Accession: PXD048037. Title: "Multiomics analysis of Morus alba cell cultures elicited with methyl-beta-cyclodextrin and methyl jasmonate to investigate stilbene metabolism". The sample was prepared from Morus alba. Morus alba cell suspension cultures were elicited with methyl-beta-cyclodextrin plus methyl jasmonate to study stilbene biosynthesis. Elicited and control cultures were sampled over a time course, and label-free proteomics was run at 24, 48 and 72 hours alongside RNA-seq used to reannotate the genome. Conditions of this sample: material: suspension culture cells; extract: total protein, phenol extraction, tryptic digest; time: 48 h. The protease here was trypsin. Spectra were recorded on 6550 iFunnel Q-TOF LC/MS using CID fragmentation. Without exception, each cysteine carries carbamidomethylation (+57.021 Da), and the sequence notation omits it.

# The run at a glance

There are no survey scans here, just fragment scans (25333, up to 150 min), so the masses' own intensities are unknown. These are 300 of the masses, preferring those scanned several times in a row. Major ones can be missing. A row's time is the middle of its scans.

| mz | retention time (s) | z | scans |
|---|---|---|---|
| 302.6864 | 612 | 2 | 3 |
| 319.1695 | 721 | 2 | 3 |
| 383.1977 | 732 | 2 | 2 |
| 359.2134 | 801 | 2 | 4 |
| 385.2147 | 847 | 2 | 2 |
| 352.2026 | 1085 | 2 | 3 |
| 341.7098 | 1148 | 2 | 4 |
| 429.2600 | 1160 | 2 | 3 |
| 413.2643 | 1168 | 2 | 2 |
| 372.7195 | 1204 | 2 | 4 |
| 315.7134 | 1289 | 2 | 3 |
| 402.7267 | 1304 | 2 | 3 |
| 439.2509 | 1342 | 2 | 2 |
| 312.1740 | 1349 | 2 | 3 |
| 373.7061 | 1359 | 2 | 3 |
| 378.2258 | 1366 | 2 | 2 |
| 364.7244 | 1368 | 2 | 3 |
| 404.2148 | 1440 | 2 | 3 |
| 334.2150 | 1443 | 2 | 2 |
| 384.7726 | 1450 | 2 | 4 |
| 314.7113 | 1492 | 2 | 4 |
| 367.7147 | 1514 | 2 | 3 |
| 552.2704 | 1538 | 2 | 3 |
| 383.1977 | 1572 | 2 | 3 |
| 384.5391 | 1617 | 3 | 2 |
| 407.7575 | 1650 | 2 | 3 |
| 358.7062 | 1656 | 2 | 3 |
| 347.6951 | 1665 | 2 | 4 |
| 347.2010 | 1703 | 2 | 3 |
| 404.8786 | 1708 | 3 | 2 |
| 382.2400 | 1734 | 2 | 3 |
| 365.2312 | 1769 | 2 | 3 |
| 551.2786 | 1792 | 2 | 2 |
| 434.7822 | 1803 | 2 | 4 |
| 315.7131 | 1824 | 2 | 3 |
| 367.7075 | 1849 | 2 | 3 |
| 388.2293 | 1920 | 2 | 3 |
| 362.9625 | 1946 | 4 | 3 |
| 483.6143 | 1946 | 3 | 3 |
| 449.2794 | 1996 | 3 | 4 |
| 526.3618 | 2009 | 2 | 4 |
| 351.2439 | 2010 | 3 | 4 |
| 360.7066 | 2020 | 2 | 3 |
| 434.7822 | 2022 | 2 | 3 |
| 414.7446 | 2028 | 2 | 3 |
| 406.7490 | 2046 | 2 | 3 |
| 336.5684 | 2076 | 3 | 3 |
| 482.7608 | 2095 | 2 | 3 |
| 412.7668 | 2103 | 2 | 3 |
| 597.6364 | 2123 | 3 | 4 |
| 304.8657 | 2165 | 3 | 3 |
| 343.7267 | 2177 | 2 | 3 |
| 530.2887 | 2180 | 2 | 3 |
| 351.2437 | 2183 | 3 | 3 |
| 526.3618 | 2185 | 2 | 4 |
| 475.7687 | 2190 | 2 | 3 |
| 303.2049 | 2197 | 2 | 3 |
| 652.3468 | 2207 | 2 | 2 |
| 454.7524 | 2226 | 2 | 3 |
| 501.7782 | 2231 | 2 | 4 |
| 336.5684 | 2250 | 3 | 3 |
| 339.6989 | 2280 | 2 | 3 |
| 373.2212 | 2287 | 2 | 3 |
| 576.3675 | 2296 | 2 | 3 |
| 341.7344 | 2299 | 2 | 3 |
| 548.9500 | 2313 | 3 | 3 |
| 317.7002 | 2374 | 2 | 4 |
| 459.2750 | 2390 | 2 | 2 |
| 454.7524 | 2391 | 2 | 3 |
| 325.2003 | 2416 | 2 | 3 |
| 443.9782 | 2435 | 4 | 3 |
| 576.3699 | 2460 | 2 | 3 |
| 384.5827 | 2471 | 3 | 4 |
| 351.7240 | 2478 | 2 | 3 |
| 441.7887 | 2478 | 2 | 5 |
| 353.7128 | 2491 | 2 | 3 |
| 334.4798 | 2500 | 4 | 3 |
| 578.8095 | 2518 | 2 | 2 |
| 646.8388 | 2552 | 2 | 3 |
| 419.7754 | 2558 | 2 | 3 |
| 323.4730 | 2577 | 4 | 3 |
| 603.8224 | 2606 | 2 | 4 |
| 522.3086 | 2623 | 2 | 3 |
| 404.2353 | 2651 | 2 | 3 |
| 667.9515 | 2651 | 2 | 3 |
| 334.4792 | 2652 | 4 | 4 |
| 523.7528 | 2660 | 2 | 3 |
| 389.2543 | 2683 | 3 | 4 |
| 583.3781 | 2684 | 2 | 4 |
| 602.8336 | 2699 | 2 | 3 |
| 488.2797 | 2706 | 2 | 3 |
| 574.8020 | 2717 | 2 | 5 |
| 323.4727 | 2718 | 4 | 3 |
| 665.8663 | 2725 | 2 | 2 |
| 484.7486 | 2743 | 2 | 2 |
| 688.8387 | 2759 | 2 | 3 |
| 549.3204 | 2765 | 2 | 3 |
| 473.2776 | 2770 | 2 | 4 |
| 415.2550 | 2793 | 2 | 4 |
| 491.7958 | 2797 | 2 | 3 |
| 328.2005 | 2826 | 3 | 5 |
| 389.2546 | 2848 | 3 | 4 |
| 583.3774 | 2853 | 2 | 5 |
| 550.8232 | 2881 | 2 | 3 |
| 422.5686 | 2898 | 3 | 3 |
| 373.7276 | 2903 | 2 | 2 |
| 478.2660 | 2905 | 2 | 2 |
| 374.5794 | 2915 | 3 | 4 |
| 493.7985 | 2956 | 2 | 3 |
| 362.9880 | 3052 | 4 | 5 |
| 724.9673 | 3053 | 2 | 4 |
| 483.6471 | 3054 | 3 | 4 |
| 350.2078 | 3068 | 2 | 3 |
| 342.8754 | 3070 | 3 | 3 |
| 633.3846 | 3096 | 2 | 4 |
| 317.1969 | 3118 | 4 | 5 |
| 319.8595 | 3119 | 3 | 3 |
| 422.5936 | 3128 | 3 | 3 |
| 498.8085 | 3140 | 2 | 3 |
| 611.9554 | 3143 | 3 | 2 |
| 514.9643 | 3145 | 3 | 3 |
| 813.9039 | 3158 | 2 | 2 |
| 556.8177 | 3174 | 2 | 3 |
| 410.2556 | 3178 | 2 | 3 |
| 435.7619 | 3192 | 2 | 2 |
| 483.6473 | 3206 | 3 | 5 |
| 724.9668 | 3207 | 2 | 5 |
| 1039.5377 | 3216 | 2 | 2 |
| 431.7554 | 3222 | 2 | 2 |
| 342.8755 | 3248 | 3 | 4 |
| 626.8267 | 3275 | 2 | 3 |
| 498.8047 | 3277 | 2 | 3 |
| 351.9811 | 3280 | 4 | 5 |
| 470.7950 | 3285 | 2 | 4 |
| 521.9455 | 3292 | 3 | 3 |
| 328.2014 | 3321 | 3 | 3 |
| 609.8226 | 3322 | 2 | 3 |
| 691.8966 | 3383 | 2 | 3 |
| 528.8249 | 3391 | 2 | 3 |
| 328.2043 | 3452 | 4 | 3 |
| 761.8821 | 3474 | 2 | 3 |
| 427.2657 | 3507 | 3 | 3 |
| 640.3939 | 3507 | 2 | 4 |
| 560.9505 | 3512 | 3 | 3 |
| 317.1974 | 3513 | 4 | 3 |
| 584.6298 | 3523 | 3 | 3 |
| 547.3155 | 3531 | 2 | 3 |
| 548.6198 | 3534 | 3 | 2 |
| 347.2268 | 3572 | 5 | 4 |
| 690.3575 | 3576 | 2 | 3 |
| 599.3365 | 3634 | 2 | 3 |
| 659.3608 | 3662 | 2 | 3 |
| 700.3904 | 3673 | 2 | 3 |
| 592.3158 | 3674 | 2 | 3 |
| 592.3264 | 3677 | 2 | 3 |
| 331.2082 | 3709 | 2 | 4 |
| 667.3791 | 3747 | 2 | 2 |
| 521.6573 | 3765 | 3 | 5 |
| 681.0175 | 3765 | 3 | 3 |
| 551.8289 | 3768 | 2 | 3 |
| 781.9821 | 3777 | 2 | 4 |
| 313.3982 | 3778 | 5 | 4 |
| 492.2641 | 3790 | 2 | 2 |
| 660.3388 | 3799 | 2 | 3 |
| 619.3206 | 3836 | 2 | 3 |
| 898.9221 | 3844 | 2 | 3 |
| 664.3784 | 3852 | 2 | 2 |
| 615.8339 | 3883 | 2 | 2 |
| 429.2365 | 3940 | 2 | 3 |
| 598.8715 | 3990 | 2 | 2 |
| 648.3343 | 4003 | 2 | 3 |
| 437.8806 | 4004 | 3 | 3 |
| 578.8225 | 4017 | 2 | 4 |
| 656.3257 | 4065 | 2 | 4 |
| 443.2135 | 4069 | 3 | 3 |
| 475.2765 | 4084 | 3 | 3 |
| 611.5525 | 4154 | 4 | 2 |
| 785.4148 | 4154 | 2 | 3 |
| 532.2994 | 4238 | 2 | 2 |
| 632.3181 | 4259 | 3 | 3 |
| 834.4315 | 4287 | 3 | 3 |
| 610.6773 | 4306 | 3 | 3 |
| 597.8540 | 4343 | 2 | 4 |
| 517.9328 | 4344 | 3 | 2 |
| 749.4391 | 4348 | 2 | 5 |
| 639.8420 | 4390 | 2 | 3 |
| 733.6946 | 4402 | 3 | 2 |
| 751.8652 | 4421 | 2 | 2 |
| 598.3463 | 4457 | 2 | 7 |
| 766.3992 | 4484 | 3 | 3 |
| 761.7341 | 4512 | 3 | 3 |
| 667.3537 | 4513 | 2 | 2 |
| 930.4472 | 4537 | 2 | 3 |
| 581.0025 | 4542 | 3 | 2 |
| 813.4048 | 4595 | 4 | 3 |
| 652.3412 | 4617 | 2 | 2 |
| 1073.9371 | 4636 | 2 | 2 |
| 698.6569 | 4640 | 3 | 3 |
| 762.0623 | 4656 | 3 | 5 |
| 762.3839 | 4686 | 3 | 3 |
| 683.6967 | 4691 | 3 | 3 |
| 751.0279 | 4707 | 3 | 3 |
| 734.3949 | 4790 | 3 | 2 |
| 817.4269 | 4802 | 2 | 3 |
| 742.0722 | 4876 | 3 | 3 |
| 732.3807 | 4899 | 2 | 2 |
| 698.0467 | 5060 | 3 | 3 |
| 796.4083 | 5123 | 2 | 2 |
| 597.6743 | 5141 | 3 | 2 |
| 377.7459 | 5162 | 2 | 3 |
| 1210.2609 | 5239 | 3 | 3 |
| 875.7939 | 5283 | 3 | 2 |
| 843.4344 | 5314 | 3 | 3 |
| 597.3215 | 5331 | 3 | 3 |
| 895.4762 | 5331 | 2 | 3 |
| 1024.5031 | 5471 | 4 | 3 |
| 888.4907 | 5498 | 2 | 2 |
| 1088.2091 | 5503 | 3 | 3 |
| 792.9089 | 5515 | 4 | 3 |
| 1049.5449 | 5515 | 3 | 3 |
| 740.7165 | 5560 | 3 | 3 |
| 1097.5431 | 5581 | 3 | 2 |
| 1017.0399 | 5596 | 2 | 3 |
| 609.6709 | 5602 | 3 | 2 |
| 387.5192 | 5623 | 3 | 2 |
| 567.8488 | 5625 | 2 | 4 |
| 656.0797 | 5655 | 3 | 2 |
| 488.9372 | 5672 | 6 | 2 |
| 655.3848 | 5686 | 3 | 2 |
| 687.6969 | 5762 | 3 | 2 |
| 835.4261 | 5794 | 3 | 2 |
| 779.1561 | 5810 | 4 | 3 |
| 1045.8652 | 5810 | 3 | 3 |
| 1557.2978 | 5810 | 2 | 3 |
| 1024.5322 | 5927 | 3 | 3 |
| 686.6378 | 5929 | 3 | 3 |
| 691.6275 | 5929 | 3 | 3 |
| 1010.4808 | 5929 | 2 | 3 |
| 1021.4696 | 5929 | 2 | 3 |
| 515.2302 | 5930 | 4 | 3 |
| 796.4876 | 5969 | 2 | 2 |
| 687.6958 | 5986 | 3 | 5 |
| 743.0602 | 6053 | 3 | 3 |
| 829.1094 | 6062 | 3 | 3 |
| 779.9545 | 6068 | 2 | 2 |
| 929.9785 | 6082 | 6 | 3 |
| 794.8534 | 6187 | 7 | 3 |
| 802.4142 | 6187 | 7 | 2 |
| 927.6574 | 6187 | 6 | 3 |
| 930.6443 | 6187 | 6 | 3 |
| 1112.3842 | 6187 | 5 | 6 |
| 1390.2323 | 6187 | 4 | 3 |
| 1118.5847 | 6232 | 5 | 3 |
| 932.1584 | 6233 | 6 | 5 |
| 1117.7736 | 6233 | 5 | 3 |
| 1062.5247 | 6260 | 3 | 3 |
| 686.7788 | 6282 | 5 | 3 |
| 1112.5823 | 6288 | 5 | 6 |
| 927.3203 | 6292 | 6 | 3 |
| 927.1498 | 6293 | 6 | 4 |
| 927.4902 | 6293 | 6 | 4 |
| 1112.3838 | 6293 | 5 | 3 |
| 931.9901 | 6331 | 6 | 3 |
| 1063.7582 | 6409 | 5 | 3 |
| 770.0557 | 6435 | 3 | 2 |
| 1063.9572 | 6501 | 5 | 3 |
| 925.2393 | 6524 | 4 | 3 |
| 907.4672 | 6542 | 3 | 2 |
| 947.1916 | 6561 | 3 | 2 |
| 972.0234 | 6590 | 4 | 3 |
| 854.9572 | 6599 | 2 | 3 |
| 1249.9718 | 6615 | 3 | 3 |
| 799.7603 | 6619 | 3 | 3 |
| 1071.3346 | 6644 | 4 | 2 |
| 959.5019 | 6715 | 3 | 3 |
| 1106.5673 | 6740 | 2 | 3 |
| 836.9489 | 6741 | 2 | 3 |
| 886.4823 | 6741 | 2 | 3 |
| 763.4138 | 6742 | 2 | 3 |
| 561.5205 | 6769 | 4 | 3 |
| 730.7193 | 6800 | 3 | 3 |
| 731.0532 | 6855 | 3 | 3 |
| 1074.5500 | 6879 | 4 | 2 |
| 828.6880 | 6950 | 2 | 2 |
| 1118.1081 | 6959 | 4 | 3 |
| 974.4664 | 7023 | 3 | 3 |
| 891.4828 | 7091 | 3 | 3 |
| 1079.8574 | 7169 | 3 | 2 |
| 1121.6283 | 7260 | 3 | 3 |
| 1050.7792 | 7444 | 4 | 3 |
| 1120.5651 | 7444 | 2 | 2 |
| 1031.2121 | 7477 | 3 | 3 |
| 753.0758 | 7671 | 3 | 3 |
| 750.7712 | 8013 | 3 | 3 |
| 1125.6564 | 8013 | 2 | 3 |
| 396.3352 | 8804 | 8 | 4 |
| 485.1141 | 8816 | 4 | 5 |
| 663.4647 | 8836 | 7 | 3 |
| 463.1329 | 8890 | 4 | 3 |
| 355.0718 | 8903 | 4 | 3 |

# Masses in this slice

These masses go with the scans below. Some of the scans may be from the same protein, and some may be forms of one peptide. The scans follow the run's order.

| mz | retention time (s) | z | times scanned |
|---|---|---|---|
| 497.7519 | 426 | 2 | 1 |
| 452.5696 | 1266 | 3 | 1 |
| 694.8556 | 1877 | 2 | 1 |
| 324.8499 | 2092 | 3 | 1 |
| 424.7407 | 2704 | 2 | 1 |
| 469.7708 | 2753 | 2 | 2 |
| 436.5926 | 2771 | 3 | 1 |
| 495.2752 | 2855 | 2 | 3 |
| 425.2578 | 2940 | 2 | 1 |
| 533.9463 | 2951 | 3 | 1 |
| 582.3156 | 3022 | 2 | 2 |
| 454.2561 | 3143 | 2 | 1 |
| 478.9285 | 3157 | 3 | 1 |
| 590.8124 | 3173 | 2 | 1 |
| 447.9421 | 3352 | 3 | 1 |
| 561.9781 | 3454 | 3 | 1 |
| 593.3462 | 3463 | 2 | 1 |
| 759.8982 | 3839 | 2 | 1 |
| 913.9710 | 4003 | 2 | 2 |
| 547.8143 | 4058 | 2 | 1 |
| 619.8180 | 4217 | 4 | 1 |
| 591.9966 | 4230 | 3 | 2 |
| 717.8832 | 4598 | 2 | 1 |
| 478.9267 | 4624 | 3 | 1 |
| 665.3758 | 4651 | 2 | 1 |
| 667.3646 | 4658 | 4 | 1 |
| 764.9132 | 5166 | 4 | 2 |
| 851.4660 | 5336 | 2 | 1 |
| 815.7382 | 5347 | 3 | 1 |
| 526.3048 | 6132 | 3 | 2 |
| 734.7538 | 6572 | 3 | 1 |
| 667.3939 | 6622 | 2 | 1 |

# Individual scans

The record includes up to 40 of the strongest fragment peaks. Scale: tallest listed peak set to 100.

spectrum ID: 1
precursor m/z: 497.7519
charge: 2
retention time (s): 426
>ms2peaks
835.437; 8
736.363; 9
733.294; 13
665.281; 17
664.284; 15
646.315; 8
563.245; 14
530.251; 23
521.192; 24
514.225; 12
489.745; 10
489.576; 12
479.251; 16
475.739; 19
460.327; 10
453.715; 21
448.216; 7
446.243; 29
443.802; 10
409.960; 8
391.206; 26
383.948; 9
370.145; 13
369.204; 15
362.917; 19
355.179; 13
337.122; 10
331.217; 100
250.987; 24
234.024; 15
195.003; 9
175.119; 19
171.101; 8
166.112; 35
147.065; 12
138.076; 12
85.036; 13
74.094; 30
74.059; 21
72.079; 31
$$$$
Labelled peaks: 175.119 y1 | 331.217 y2 | 446.243 y3 | 391.206 y6(2+) | 448.216 b4 | 664.284 b6 | 72.079 Imm-V | 74.059 Imm-T
Ranked matches:
  VNYATDRR	90%

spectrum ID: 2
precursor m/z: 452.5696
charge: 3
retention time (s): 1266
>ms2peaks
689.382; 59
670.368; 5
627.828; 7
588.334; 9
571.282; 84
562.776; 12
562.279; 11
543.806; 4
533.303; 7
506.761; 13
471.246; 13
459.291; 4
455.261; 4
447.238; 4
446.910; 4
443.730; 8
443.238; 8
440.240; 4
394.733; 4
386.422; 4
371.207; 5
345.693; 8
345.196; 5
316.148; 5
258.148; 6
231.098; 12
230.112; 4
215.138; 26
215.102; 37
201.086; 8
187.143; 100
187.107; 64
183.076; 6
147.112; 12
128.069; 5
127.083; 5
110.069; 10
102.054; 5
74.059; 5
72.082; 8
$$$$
Labelled peaks: 533.303 y5 | 670.368 y6 | 371.207 y7(2+) | 471.246 y9(2+) | 506.761 y10(2+) | 571.282 y11(2+) | 627.828 y12(2+) | 215.138 b2 | 258.148 y5-H2O(2+) | 562.279 y11-H2O(2+) | 562.776 y11-NH3(2+) | 74.059 a1 | 187.143 a2 | 183.076 internal-EA-H2O | 201.086 internal-EA | 72.082 Imm-V | 102.054 Imm-E | 110.069 Imm-H
Ranked matches:
  TIEAEAAHGTVTR	65%
  TLEAEAAHGTVTR	30%
I/L variants: identical fragment masses.

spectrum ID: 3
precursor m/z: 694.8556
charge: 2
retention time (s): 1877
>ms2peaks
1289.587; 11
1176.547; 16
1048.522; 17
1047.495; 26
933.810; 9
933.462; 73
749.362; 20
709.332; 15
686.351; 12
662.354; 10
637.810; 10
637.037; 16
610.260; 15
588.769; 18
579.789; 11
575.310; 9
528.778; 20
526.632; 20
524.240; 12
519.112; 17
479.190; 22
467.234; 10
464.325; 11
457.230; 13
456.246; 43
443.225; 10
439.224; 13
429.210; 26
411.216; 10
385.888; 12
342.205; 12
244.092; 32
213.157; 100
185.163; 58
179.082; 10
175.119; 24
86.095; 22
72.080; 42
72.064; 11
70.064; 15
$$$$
Labelled peaks: 175.119 y1 | 575.310 y5 | 662.354 y6 | 933.462 y9 | 467.234 y9(2+) | 1047.495 y10 | 1176.547 y11 | 588.769 y11(2+) | 213.157 b2 | 342.205 b3 | 456.246 b4 | 439.224 b4-NH3 | 185.163 a2 | 686.351 precursor-NH3(2+) | 244.092 internal-EN | 70.064 Imm-P | 72.080 Imm-V | 86.095 Imm-L/I
Ranked matches:
  VLENPSSSSEALR	99%

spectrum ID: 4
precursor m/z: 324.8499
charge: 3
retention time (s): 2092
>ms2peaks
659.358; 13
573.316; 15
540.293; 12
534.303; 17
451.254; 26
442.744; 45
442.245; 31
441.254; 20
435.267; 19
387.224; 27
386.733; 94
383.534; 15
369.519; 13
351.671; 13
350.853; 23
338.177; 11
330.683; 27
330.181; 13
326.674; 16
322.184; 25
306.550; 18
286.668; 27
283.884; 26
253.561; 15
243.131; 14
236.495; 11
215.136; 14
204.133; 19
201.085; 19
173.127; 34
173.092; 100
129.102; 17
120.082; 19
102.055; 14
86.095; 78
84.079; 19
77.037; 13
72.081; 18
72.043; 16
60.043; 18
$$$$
Labelled peaks: 322.184 y2 | 435.267 y3 | 286.668 y4(2+) | 659.358 y5 | 330.181 y5(2+) | 201.085 b2 | 442.245 y7-H2O(2+) | 173.092 a2 | 215.136 internal-EI-CO | 243.131 internal-EI | 338.177 internal-ISH | 60.043 Imm-S | 86.095 Imm-L/I | 102.055 Imm-E | 120.082 Imm-F
Ranked matches:
  AEISHIFR	90%

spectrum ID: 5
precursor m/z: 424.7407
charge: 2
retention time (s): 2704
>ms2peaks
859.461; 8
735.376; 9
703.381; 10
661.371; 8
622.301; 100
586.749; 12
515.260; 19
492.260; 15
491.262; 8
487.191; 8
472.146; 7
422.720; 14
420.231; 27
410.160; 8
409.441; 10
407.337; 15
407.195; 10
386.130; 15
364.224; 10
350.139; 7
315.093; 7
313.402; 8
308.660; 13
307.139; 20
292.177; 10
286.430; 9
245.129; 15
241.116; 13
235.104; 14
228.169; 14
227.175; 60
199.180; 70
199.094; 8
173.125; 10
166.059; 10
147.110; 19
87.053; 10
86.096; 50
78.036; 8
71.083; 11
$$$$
Labelled peaks: 147.110 y1 | 307.139 y2 | 420.231 y3 | 491.262 y4 | 622.301 y5 | 735.376 y6 | 227.175 b2 | 199.180 a2 | 245.129 internal-LM | 86.096 Imm-L/I
Ranked matches:
  LLMAICK	99%

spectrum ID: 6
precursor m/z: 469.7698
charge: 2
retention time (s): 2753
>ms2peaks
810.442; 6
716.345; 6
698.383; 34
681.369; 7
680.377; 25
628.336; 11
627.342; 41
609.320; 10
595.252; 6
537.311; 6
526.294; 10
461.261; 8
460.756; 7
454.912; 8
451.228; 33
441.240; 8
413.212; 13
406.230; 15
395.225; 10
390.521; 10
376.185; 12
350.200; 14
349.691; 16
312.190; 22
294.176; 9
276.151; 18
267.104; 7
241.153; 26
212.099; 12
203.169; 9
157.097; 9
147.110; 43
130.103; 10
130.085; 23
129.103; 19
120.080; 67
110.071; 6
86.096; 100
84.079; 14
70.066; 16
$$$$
Labelled peaks: 147.110 y1 | 276.151 y2 | 413.212 y3 | 526.294 y4 | 627.342 y5 | 698.383 y6 | 349.691 y6(2+) | 406.230 y7(2+) | 241.153 b2 | 312.190 b3 | 130.085 y1-NH3 | 609.320 y5-H2O | 680.377 y6-H2O | 294.176 b3-H2O | 395.225 b4-H2O | 460.756 precursor-H2O(2+) | 461.261 precursor-NH3(2+) | 267.104 internal-HE | 84.079 Imm-K-NH3 | 86.096 Imm-L/I | 110.071 Imm-H
Ranked matches:
  [Formyl]-VLATLHEK	90%

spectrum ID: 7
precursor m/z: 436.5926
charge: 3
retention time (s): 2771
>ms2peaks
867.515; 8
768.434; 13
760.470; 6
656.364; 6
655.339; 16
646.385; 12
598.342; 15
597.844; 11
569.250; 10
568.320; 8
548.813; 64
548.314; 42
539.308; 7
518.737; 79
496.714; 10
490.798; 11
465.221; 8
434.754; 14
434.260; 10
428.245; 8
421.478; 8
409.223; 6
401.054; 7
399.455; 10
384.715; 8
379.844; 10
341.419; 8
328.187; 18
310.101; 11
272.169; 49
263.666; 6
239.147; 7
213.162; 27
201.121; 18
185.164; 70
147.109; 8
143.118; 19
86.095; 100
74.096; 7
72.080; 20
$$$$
Labelled peaks: 568.320 y5 | 655.339 y6 | 768.434 y7 | 384.715 y7(2+) | 867.515 y8 | 434.260 y8(2+) | 490.798 y9(2+) | 548.314 y10(2+) | 597.844 y11(2+) | 213.162 b2 | 328.187 b3 | 539.308 y10-H2O(2+) | 185.164 a2 | 72.080 Imm-V | 86.095 Imm-L/I | 598.342 y11(2+) 13C
Ranked matches:
  IVDIVLSHQGVK	99%

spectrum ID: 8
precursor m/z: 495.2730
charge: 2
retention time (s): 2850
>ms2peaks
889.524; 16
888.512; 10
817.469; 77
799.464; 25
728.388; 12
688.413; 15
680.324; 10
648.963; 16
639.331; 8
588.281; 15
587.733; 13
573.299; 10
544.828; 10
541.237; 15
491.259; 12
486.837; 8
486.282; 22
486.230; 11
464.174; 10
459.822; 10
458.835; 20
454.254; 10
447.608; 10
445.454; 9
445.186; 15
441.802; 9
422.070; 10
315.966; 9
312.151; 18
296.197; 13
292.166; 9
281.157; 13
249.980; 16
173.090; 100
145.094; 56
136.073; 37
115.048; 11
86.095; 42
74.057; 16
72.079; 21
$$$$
Labelled peaks: nothing assigned
Ranked matches: unassigned

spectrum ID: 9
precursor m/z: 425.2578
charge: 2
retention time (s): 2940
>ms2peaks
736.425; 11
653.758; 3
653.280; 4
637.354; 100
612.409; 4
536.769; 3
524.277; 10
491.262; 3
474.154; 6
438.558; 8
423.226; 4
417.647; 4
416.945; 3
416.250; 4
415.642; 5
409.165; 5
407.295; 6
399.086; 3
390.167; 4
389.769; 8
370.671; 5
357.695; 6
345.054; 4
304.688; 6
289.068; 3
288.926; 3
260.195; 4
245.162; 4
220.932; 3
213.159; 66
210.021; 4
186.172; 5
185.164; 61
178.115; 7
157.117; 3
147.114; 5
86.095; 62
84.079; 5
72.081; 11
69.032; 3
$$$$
Labelled peaks: 147.114 y1 | 423.226 y3 | 524.277 y4 | 637.354 y5 | 736.425 y6 | 213.159 b2 | 185.164 a2 | 416.250 precursor-H2O(2+) | 72.081 Imm-V | 86.095 Imm-L/I
Ranked matches:
  IVLTFEK	90%

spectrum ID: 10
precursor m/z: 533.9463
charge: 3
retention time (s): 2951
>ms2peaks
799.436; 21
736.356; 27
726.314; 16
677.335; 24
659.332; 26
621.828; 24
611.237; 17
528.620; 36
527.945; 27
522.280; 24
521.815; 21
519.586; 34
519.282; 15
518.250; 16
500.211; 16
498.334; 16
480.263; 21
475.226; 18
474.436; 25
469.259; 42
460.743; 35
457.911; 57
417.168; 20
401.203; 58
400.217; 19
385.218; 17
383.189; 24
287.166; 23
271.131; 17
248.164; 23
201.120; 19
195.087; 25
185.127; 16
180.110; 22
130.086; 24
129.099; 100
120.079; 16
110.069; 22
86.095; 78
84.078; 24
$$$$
Labelled peaks: 248.164 y2 | 401.203 y6(2+) | 457.911 y11(3+) | 385.218 b3 | 799.436 b7 | 519.282 b9(2+) | 130.086 y1-NH3 | 201.120 a2 | 527.945 precursor-H2O(3+) | 86.095 Imm-L/I | 110.069 Imm-H | 120.079 Imm-F
Ranked matches:
  IDRPGLFHTEWTK	90%

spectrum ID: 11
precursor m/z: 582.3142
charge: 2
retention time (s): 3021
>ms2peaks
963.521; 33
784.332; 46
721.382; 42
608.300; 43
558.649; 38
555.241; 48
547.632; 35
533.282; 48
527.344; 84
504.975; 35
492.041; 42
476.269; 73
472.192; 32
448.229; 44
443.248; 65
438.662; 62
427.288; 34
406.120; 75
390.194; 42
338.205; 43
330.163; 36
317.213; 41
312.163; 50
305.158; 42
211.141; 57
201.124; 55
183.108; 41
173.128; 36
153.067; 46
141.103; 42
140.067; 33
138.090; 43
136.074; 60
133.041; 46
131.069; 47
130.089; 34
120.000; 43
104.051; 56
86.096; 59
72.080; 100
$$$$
Labelled peaks: 390.194 y3 | 608.300 y5 | 721.382 y6 | 963.521 y8 | 201.124 b2 | 330.163 b3 | 443.248 b4 | 130.089 y1-NH3 | 183.108 b2-H2O | 173.128 a2 | 72.080 Imm-V | 86.096 Imm-L/I
Ranked matches:
  VTELIFADQK	90%

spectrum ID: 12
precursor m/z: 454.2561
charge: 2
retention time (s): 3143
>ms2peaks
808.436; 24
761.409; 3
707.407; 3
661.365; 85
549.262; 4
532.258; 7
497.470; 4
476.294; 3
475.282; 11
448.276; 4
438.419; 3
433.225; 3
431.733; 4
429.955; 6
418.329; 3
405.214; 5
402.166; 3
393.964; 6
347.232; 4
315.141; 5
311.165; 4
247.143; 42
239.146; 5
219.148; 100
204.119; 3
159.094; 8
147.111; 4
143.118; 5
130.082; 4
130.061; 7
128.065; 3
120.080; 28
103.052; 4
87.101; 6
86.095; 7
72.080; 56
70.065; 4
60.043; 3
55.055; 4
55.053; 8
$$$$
Labelled peaks: 147.111 y1 | 347.232 y3 | 475.282 y4 | 661.365 y5 | 808.436 y6 | 247.143 b2 | 433.225 b3 | 761.409 b6 | 219.148 a2 | 72.080 Imm-V | 86.095 Imm-L/I | 120.080 Imm-F | 159.094 Imm-W
Ranked matches:
  VFWQSIK	90%

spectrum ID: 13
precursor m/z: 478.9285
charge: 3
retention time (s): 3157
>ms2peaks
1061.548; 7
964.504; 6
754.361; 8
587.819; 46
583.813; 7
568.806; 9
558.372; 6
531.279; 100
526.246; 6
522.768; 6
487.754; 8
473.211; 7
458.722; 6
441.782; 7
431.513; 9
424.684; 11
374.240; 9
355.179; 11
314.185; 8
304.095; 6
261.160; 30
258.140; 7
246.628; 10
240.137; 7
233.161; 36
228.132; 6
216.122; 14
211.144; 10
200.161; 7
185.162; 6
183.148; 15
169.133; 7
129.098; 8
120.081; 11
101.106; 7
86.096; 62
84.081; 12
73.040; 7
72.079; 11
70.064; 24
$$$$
Labelled peaks: 754.361 y6 | 964.504 y8 | 1061.548 y9 | 531.279 y9(2+) | 587.819 y10(2+) | 261.160 b2 | 374.240 b3 | 522.768 y9-NH3(2+) | 183.148 internal-LP-CO | 211.144 internal-LP | 70.064 Imm-P | 84.081 Imm-K-NH3 | 86.096 Imm-L/I | 120.081 Imm-F
Ranked matches:
  LFLPPLNHNNQK	25%

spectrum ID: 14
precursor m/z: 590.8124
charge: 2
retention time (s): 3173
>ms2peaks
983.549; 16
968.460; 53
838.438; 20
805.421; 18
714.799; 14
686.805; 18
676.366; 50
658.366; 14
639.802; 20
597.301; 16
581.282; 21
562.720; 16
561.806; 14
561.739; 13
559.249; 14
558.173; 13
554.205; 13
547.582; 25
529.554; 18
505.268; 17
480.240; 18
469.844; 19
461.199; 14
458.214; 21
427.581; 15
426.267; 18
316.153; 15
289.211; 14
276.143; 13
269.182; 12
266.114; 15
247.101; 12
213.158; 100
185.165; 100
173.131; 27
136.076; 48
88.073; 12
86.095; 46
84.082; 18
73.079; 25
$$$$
Labelled peaks: 480.240 y4 | 676.366 y6 | 805.421 y7 | 968.460 y8 | 213.158 b2 | 505.268 b4 | 658.366 y6-H2O | 185.165 a2 | 84.082 Imm-K-NH3 | 86.095 Imm-L/I | 136.076 Imm-Y
Ranked matches:
  LVYEPVGFEK	90%

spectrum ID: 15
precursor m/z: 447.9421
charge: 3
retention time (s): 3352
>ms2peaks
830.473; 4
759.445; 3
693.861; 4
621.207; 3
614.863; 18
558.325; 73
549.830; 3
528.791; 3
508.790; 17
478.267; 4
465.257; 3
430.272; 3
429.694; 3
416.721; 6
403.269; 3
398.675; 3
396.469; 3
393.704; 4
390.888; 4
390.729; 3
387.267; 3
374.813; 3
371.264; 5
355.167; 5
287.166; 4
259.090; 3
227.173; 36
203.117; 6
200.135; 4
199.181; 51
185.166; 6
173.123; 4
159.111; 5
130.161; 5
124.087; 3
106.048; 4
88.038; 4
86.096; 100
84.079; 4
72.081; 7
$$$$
Labelled peaks: 387.267 y3 | 759.445 y6 | 830.473 y7 | 508.790 y9(2+) | 558.325 y10(2+) | 614.863 y11(2+) | 227.173 b2 | 478.267 b9(2+) | 199.181 a2 | 72.081 Imm-V | 86.096 Imm-L/I | 88.038 Imm-D
Ranked matches:
  LLVSVAEKDVLR	99%

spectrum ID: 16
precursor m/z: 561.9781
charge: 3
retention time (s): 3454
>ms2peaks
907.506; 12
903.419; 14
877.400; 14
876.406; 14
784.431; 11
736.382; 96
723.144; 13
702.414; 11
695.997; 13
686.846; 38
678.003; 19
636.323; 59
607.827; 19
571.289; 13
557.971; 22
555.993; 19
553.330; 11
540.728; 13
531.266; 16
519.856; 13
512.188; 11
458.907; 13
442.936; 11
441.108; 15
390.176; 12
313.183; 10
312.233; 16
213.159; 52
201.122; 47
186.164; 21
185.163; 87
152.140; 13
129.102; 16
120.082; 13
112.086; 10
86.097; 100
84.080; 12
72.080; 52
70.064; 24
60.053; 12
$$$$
Labelled peaks: 607.827 y12(2+) | 636.323 y13(2+) | 686.846 y14(2+) | 736.382 y15(2+) | 213.159 b2 | 312.233 b3 | 784.431 b9-H2O | 185.163 a2 | 201.122 internal-VT | 72.080 Imm-V | 86.097 Imm-L/I | 112.086 Imm-R-NH3 | 120.082 Imm-F | 186.164 a2 13C
Ranked matches:
  IVVTGGAGFVGSHLVDR	90%

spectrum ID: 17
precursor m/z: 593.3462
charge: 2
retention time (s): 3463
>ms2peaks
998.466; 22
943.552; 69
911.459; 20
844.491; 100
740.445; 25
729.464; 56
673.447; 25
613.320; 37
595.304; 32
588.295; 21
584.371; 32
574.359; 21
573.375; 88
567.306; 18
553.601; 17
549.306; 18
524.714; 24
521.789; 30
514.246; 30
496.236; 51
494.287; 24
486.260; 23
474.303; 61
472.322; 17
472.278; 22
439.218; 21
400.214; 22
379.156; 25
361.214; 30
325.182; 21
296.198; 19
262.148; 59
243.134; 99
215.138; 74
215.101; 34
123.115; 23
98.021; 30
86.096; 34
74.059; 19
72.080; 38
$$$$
Labelled peaks: 262.148 y2 | 361.214 y3 | 474.303 y4 | 573.375 y5 | 729.464 y7 | 844.491 y8 | 943.552 y9 | 472.278 y9(2+) | 243.134 b2 | 514.246 b5 | 613.320 b6 | 439.218 b4-H2O | 496.236 b5-H2O | 595.304 b6-H2O | 215.138 a2 | 215.101 internal-VD | 72.080 Imm-V | 86.096 Imm-L/I
Ranked matches:
  ELVDGVVLVSR	99%

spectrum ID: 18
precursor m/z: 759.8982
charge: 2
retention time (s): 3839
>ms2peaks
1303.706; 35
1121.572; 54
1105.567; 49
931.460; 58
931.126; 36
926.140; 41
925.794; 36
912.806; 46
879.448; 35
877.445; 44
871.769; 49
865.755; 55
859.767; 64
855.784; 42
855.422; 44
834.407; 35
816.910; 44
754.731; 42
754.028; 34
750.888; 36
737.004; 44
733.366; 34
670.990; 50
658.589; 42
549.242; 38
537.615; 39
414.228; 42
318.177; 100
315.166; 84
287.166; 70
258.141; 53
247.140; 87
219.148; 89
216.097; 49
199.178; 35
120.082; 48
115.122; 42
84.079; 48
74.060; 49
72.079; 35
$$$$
Labelled peaks: 549.242 y4 | 733.366 y6 | 834.407 y7 | 1105.567 y10 | 1303.706 y12 | 216.097 b2 | 315.166 b3 | 414.228 b4 | 74.060 a1 | 287.166 a3 | 750.888 precursor-H2O(2+) | 72.079 Imm-V
Ranked matches:
  TNVVGTLTLADVCR	90%

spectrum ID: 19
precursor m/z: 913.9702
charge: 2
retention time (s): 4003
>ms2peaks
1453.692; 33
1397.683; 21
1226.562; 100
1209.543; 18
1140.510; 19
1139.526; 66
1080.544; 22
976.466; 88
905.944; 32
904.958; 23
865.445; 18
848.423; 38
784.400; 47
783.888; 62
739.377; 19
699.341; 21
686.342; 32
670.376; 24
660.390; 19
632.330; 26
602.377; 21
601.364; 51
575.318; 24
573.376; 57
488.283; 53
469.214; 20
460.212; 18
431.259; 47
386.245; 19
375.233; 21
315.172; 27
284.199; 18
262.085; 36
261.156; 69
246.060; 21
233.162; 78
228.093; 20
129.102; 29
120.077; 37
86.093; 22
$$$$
Labelled peaks: 375.233 y3 | 632.330 y5 | 848.423 y7 | 976.466 y8 | 1139.526 y9 | 1226.562 y10 | 1453.692 y13 | 783.888 y14(2+) | 261.156 b2 | 431.259 b4 | 488.283 b5 | 601.364 b6 | 1209.543 y10-NH3 | 670.376 b7-H2O | 233.162 a2 | 573.376 a6 | 904.958 precursor-H2O(2+) | 120.077 Imm-F
Ranked matches:
  LFIGGISYQTDEQSLR	99%

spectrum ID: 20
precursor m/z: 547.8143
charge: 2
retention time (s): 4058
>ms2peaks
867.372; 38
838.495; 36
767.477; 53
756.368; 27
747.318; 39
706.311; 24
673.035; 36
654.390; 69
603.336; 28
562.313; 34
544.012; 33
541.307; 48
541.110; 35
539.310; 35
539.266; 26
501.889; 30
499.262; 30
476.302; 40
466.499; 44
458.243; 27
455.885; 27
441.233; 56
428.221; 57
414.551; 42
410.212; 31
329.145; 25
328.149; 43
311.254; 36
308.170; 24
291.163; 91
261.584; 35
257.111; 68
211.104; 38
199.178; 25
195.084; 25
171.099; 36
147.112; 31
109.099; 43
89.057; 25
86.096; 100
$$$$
Labelled peaks: 147.112 y1 | 291.163 y3 | 428.221 y4 | 541.307 y5 | 654.390 y6 | 767.477 y7 | 476.302 y9(2+) | 257.111 b2 | 328.149 b3 | 441.233 b4 | 410.212 y4-H2O | 308.170 internal-IHG | 86.096 Imm-L/I
Ranked matches:
  [Formyl]-DLALIIHGSK	60%
  [Formyl]-DLAILIHGSK	30%
I/L variants: identical fragment masses.

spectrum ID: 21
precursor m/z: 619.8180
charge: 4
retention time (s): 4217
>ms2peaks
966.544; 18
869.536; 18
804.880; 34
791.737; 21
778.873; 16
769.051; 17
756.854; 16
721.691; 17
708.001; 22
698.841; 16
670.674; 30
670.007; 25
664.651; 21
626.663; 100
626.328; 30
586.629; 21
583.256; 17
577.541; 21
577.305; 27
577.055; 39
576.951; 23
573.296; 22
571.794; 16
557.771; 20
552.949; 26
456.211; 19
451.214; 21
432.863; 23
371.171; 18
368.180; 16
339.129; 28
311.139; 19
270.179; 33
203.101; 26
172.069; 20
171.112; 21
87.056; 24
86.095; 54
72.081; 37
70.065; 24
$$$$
Labelled peaks: 966.544 y8 | 626.328 y17(3+) | 670.007 y18(3+) | 769.051 y21(3+) | 172.069 b2 | 339.129 b4-NH3 | 583.256 b6-NH3 | 87.056 a1 | 70.065 Imm-P | 72.081 Imm-V | 86.095 Imm-L/I
Ranked matches:
  NGPSLMPGGSHQAYLNVQDILHK	60%

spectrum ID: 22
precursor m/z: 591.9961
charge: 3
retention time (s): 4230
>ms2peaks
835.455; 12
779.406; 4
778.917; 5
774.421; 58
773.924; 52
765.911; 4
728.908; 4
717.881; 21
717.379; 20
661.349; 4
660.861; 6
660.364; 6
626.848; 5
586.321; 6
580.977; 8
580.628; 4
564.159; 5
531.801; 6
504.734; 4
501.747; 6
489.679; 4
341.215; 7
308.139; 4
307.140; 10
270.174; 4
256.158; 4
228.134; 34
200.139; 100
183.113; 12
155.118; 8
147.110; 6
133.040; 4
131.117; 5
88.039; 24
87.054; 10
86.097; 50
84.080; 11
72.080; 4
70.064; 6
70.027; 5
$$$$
Labelled peaks: 147.110 y1 | 307.140 y2 | 531.801 y8(2+) | 660.364 y11(2+) | 717.379 y12(2+) | 773.924 y13(2+) | 228.134 b2 | 341.215 b3 | 87.054 a1 | 200.139 a2 | 586.321 precursor-NH3(3+) | 70.064 Imm-P | 72.080 Imm-V | 84.080 Imm-K-NH3 | 86.097 Imm-L/I | 660.861 y11(2+) 13C | 717.881 y12(2+) 13C | 774.421 y13(2+) 13C
Ranked matches:
  NILNGTVFREPILCK	90%

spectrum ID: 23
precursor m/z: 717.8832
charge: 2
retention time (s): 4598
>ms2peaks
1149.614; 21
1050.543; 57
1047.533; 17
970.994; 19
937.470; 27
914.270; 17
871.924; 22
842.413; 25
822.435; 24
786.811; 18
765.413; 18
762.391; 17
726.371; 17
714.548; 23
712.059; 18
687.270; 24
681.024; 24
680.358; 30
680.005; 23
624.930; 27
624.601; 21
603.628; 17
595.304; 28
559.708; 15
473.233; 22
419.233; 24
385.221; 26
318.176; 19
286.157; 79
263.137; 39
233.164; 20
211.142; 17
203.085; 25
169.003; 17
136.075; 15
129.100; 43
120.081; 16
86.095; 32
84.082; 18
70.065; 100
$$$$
Labelled peaks: 595.304 y4 | 765.413 y6 | 822.435 y7 | 937.470 y8 | 1050.543 y9 | 1149.614 y10 | 286.157 b2 | 385.221 b3 | 70.065 Imm-P | 86.095 Imm-L/I
Ranked matches:
  VWVLDGGLPHWR	99%

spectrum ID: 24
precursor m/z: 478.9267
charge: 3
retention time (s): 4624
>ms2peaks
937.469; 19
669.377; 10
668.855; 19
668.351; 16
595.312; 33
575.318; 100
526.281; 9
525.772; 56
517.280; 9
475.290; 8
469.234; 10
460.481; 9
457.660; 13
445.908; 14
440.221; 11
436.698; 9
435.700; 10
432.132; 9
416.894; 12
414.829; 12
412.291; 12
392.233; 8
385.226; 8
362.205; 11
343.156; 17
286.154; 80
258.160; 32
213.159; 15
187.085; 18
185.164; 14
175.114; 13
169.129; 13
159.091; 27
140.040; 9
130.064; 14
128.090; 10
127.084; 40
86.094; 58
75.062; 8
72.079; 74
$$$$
Same neutral mass as scan 23, in a different charge state and at about the same time. The peaks in common include that scan's b2, b3, y4 and y8.
Labelled peaks: 595.312 y4 | 937.469 y8 | 469.234 y8(2+) | 525.772 y9(2+) | 575.318 y10(2+) | 668.351 y11(2+) | 445.908 y11(3+) | 286.154 b2 | 385.226 b3 | 258.160 a2 | 185.164 internal-VL-CO | 213.159 internal-VL | 72.079 Imm-V | 86.094 Imm-L/I | 159.091 Imm-W | 668.855 y11(2+) 13C
Ranked matches:
  VWVLDGGLPHWR	90%

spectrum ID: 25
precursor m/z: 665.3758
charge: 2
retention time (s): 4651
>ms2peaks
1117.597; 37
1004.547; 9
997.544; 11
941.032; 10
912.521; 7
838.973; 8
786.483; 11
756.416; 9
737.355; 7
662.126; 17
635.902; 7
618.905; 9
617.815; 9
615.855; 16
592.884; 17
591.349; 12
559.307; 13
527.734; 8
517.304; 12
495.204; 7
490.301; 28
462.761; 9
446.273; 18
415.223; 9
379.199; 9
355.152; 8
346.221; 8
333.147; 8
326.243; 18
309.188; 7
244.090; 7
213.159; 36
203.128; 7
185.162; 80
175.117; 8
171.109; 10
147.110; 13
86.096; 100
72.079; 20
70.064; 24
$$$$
Labelled peaks: 147.110 y1 | 446.273 y3 | 517.304 y4 | 786.483 y7 | 1117.597 y10 | 559.307 y10(2+) | 213.159 b2 | 415.223 b4 | 997.544 b10 | 185.162 a2 | 72.079 Imm-V | 86.096 Imm-L/I
Ranked matches:
  IVSDEGVLALWK	99%

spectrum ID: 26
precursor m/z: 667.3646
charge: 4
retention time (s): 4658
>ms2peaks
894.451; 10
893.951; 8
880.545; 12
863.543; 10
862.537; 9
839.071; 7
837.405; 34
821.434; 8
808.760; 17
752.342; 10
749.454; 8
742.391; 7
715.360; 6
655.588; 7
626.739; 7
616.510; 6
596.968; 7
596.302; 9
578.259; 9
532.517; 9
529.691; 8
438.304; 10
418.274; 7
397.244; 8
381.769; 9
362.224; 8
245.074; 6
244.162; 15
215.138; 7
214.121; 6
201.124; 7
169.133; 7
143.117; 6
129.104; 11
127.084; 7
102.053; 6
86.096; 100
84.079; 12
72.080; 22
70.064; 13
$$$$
Labelled peaks: 244.162 y2 | 752.342 y13(2+) | 837.405 y15(2+) | 893.951 y16(2+) | 596.302 y16(3+) | 808.760 y22(3+) | 880.545 b8 | 749.454 b7-H2O | 862.537 b8-H2O | 102.053 a1 | 215.138 a2 | 201.124 internal-TV | 438.304 internal-KPVI | 70.064 Imm-P | 72.080 Imm-V | 84.079 Imm-K-NH3 | 86.096 Imm-L/I | 894.451 y16(2+) 13C
Ranked matches:
  ELTVKPVILGLETDHSVVAEYEPK	60%

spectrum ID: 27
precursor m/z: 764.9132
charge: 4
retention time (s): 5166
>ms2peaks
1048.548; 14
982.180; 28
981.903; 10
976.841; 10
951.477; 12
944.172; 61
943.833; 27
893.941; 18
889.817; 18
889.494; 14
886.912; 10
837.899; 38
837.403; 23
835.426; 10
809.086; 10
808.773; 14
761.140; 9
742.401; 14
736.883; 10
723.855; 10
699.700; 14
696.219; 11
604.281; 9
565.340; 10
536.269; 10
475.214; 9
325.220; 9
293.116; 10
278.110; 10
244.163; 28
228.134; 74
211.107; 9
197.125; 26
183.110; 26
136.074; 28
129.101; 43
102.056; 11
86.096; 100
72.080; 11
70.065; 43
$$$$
Labelled peaks: 244.163 y2 | 536.269 y4 | 835.426 y7 | 837.403 y15(2+) | 893.941 y16(2+) | 1048.548 y19(2+) | 808.773 y22(3+) | 889.494 y24(3+) | 943.833 y25(3+) | 228.134 b2 | 129.101 y1-H2O | 211.107 b2-NH3 | 278.110 internal-NY | 325.220 internal-VKP | 70.065 Imm-P | 72.080 Imm-V | 86.096 Imm-L/I | 102.056 Imm-E | 136.074 Imm-Y | 837.899 y15(2+) 13C | 944.172 y25(3+) 13C
Ranked matches:
  LNYELTVKPVILGLETDHSVVAEYEPK	90%

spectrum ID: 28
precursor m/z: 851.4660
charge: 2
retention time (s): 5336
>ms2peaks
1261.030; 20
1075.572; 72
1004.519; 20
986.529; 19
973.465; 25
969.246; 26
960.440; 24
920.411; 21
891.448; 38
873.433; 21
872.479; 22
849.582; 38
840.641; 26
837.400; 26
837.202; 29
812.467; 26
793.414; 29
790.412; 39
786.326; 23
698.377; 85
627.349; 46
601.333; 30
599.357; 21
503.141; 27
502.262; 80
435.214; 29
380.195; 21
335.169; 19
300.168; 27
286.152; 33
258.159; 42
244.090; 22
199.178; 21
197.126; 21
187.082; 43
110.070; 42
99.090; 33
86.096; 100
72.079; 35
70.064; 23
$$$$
Labelled peaks: 502.262 y6 | 601.333 y7 | 698.377 y8 | 1075.572 y11 | 286.152 b2 | 627.349 b5 | 790.412 b6 | 891.448 b7 | 793.414 y15-NH3(2+) | 986.529 b8-H2O | 258.159 a2 | 599.357 a5 | 197.126 internal-PV | 300.168 internal-WL | 70.064 Imm-P | 72.079 Imm-V | 86.096 Imm-L/I
Ranked matches:
  VWLDIYTLPVPGSGGK	90%

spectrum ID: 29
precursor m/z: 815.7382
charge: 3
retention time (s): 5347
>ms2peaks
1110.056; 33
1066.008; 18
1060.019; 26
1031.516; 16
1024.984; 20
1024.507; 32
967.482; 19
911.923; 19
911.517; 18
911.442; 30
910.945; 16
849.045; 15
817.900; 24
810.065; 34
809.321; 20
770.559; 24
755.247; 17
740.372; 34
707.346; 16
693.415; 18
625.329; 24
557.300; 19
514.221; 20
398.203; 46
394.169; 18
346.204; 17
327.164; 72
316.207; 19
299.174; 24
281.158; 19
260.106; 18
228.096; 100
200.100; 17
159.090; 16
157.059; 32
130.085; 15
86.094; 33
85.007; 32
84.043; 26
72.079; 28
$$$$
Labelled peaks: 346.204 y3 | 557.300 y5 | 817.900 y14(2+) | 910.945 y15(2+) | 967.482 y16(2+) | 1024.507 y17(2+) | 1060.019 y18(2+) | 157.059 b1 | 228.096 b2 | 327.164 b3 | 398.203 b4 | 625.329 b6 | 130.085 y1-NH3 | 200.100 a2 | 299.174 a3 | 810.065 precursor-NH3(3+) | 72.079 Imm-V | 84.043 Imm-E-H2O | 86.094 Imm-L/I | 159.090 Imm-W | 911.442 y15(2+) 13C
Ranked matches:
  [Formyl]-QAVANLWIEVEAHHFDPNAQK	40%

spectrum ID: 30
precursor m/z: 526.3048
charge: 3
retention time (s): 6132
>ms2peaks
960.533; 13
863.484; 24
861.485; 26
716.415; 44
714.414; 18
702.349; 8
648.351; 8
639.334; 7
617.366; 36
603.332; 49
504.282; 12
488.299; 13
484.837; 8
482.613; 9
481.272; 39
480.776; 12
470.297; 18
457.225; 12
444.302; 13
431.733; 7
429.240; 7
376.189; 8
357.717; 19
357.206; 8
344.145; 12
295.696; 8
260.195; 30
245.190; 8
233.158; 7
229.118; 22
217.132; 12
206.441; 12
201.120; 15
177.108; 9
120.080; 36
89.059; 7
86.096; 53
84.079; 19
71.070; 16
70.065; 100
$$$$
Labelled peaks: 260.195 y2 | 488.299 y4 | 603.332 y5 | 716.415 y6 | 863.484 y7 | 960.533 y8 | 480.776 y8(2+) | 470.297 b4 | 617.366 b5 | 714.414 b6 | 357.717 b6(2+) | 861.485 b7 | 229.118 internal-LD | 344.145 internal-DLD | 457.225 internal-LDLD | 70.065 Imm-P | 84.079 Imm-K-NH3 | 86.096 Imm-L/I | 120.080 Imm-F | 71.070 Imm-P 13C
Ranked matches:
  DKLIFPFLDLDIK	98%

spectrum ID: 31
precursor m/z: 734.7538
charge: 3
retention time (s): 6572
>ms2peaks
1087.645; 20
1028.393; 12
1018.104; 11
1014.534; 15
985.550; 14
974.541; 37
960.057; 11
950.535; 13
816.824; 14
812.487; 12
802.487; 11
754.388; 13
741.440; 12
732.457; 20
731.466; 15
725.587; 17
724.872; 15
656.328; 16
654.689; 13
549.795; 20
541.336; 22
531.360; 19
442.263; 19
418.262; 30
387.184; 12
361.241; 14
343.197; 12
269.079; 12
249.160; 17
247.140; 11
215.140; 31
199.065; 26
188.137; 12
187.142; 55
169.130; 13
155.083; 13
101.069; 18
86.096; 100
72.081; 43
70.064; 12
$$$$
Labelled peaks: 361.241 y3 | 418.262 y4 | 531.360 y5 | 731.466 y7 | 974.541 y9 | 1087.645 y10 | 215.140 b2 | 343.197 b4 | 442.263 b5 | 541.336 b6 | 741.440 b8 | 812.487 b9 | 950.535 y19-NH3(2+) | 985.550 y20-H2O(2+) | 187.142 a2 | 72.081 Imm-V | 86.096 Imm-L/I
Ranked matches:
  TLAGVVSLASSEIDQSLIGTLK	90%

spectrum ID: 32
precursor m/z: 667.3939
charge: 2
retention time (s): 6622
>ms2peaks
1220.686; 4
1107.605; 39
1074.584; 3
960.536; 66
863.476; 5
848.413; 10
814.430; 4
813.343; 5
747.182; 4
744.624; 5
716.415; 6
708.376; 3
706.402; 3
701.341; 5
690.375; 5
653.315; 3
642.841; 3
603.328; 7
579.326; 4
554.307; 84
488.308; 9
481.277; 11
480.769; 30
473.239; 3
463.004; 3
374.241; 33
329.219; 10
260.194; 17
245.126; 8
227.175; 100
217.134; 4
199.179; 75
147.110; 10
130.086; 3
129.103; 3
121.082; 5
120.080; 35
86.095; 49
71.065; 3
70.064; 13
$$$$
Against scan 30, this peptide measures about 243.12 Da lighter. Recurring here: scan 30's y2, y4, y5, y6, y7, y8 and y8(2+). Shifted by that mass: that scan's b4 to 227.175 (b2 here), b5 to 374.241 (b3 here).
Labelled peaks: 147.110 y1 | 260.194 y2 | 488.308 y4 | 603.328 y5 | 716.415 y6 | 863.476 y7 | 960.536 y8 | 480.769 y8(2+) | 1107.605 y9 | 554.307 y9(2+) | 1220.686 y10 | 227.175 b2 | 374.241 b3 | 1074.584 b9 | 129.103 y1-H2O | 130.086 y1-NH3 | 199.179 a2 | 217.134 internal-FP-CO | 245.126 internal-FP | 473.239 internal-PFLD | 70.064 Imm-P | 86.095 Imm-L/I | 120.080 Imm-F | 121.082 Imm-F 13C
Ranked matches:
  LIFPFLDLDIK	99%

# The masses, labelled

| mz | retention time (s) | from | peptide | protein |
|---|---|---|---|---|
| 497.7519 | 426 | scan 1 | VNYATDRR | Glycine-rich RNA-binding protein 2 (W9RRE1) |
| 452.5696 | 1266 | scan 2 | TIEAEAAHGTVTR (I or L uncertain) | Isocitrate dehydrogenase [NADP] (W9REQ0) |
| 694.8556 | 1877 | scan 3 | VLENPSSSSEALR | 26S proteasome non-ATPase regulatory subunit 11 (W9SB87) |
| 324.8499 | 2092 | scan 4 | AEISHIFR | Dolichyl-diphosphooligosaccharide--protein glycosyltransferase subunit 2 (W9RFI4) |
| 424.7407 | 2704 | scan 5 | LLMAICK | glucuronokinase (W9S8V0) |
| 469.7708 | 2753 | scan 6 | [Formyl]-VLATLHEK | glutathione transferase (W9QWQ9) |
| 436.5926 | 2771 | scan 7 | IVDIVLSHQGVK | Acetyl-CoA carboxylase 1 (W9RSS8) |
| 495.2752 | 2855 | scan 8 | unassigned | - |
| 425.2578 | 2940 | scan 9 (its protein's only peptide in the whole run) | IVLTFEK | Retrovirus-related Pol polyprotein from transposon TNT 1-94 (W9RSS5) (rests on one peptide) |
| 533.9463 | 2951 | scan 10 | IDRPGLFHTEWTK | 6-phosphogluconate dehydrogenase, decarboxylating (W9S0V2) |
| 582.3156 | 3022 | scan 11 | VTELIFADQK | Acetyl-CoA carboxylase 1 (W9RSS8) |
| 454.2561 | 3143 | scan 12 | VFWQSIK | Isocitrate dehydrogenase [NADP] (W9REQ0) |
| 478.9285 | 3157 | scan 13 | LFLPPLNHNNQK (only a guess) | Putative carboxylesterase 2 (W9T229), if the peptide is right |
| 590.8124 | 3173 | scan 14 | LVYEPVGFEK | a variant or close relative of Isocitrate dehydrogenase [NADP] (W9REQ0) |
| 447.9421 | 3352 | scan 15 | LLVSVAEKDVLR | Putative carboxylesterase 2 (W9T229) |
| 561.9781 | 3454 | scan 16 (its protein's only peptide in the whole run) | IVVTGGAGFVGSHLVDR | UDP-glucuronic acid decarboxylase 1 (W9R6L7) (rests on one peptide) |
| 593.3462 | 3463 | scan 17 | ELVDGVVLVSR | Threonine dehydratase (W9RGL2) |
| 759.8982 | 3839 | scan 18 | TNVVGTLTLADVCR | a variant or close relative of UDP-glucose 4,6-dehydratase (W9QTL2) |
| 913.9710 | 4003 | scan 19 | LFIGGISYQTDEQSLR | Glycine-rich RNA-binding protein 2 (W9RRE1) |
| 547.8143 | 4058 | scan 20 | [Formyl]-DLALIIHGSK (I or L uncertain) | Isocitrate dehydrogenase [NADP] (W9REQ0) |
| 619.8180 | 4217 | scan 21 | NGPSLMPGGSHQAYLNVQDILHK (uncertain) | 6-phosphogluconate dehydrogenase, decarboxylating (W9S0V2), if the peptide is right |
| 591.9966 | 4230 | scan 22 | NILNGTVFREPILCK | Isocitrate dehydrogenase [NADP] (W9REQ0) |
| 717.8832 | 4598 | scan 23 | VWVLDGGLPHWR | Sulfurtransferase (W9R534) |
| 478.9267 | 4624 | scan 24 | VWVLDGGLPHWR | Sulfurtransferase (W9R534) |
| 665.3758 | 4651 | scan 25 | IVSDEGVLALWK | Mitochondrial dicarboxylate/tricarboxylate transporter DTC (W9SZF7) |
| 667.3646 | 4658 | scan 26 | ELTVKPVILGLETDHSVVAEYEPK (uncertain) | glutathione transferase (W9QWQ9), if the peptide is right |
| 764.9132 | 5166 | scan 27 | LNYELTVKPVILGLETDHSVVAEYEPK | glutathione transferase (W9QWQ9) |
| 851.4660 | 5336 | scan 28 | VWLDIYTLPVPGSGGK | 3-isopropylmalate dehydratase (W9RYX0) |
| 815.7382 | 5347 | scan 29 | [Formyl]-QAVANLWIEVEAHHFDPNAQK (only a guess) | glutathione transferase (W9QWQ9), if the peptide is right |
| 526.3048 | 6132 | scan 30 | DKLIFPFLDLDIK | Isocitrate dehydrogenase [NADP] (W9REQ0) |
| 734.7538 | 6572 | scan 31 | TLAGVVSLASSEIDQSLIGTLK | Dolichyl-diphosphooligosaccharide--protein glycosyltransferase subunit 2 (W9RFI4) |
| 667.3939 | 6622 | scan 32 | LIFPFLDLDIK | Isocitrate dehydrogenase [NADP] (W9REQ0) |

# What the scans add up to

- Scans 1 and 19: 2 peptides of Glycine-rich RNA-binding protein 2 (L484_007114, W9RRE1, Morus notabilis). These scans cover residues 45-60 and 116-123 of its 277 residues.
- Scans 2, 12, 14, 20, 22, 30 and 32: 7 peptides of Isocitrate dehydrogenase [NADP] (L484_007809, W9REQ0, Morus notabilis) or of its close relatives.
- Scans 4 and 31: 2 peptides of Dolichyl-diphosphooligosaccharide--protein glycosyltransferase subunit 2 (L484_005645, W9RFI4, Morus notabilis). These scans cover residues 193-214 and 539-546 of its 653 residues.
- Scans 6 and 27: 2 peptides of glutathione transferase (L484_009075, W9QWQ9, Morus notabilis). These scans cover residues 18-25 and 115-141 of its 223 residues. Scans 26 and 29 may belong here too.
- Scans 7 and 11: 2 peptides of Acetyl-CoA carboxylase 1 (L484_021539, W9RSS8, Morus notabilis). These scans cover residues 907-918 and 1515-1524 of its 2223 residues.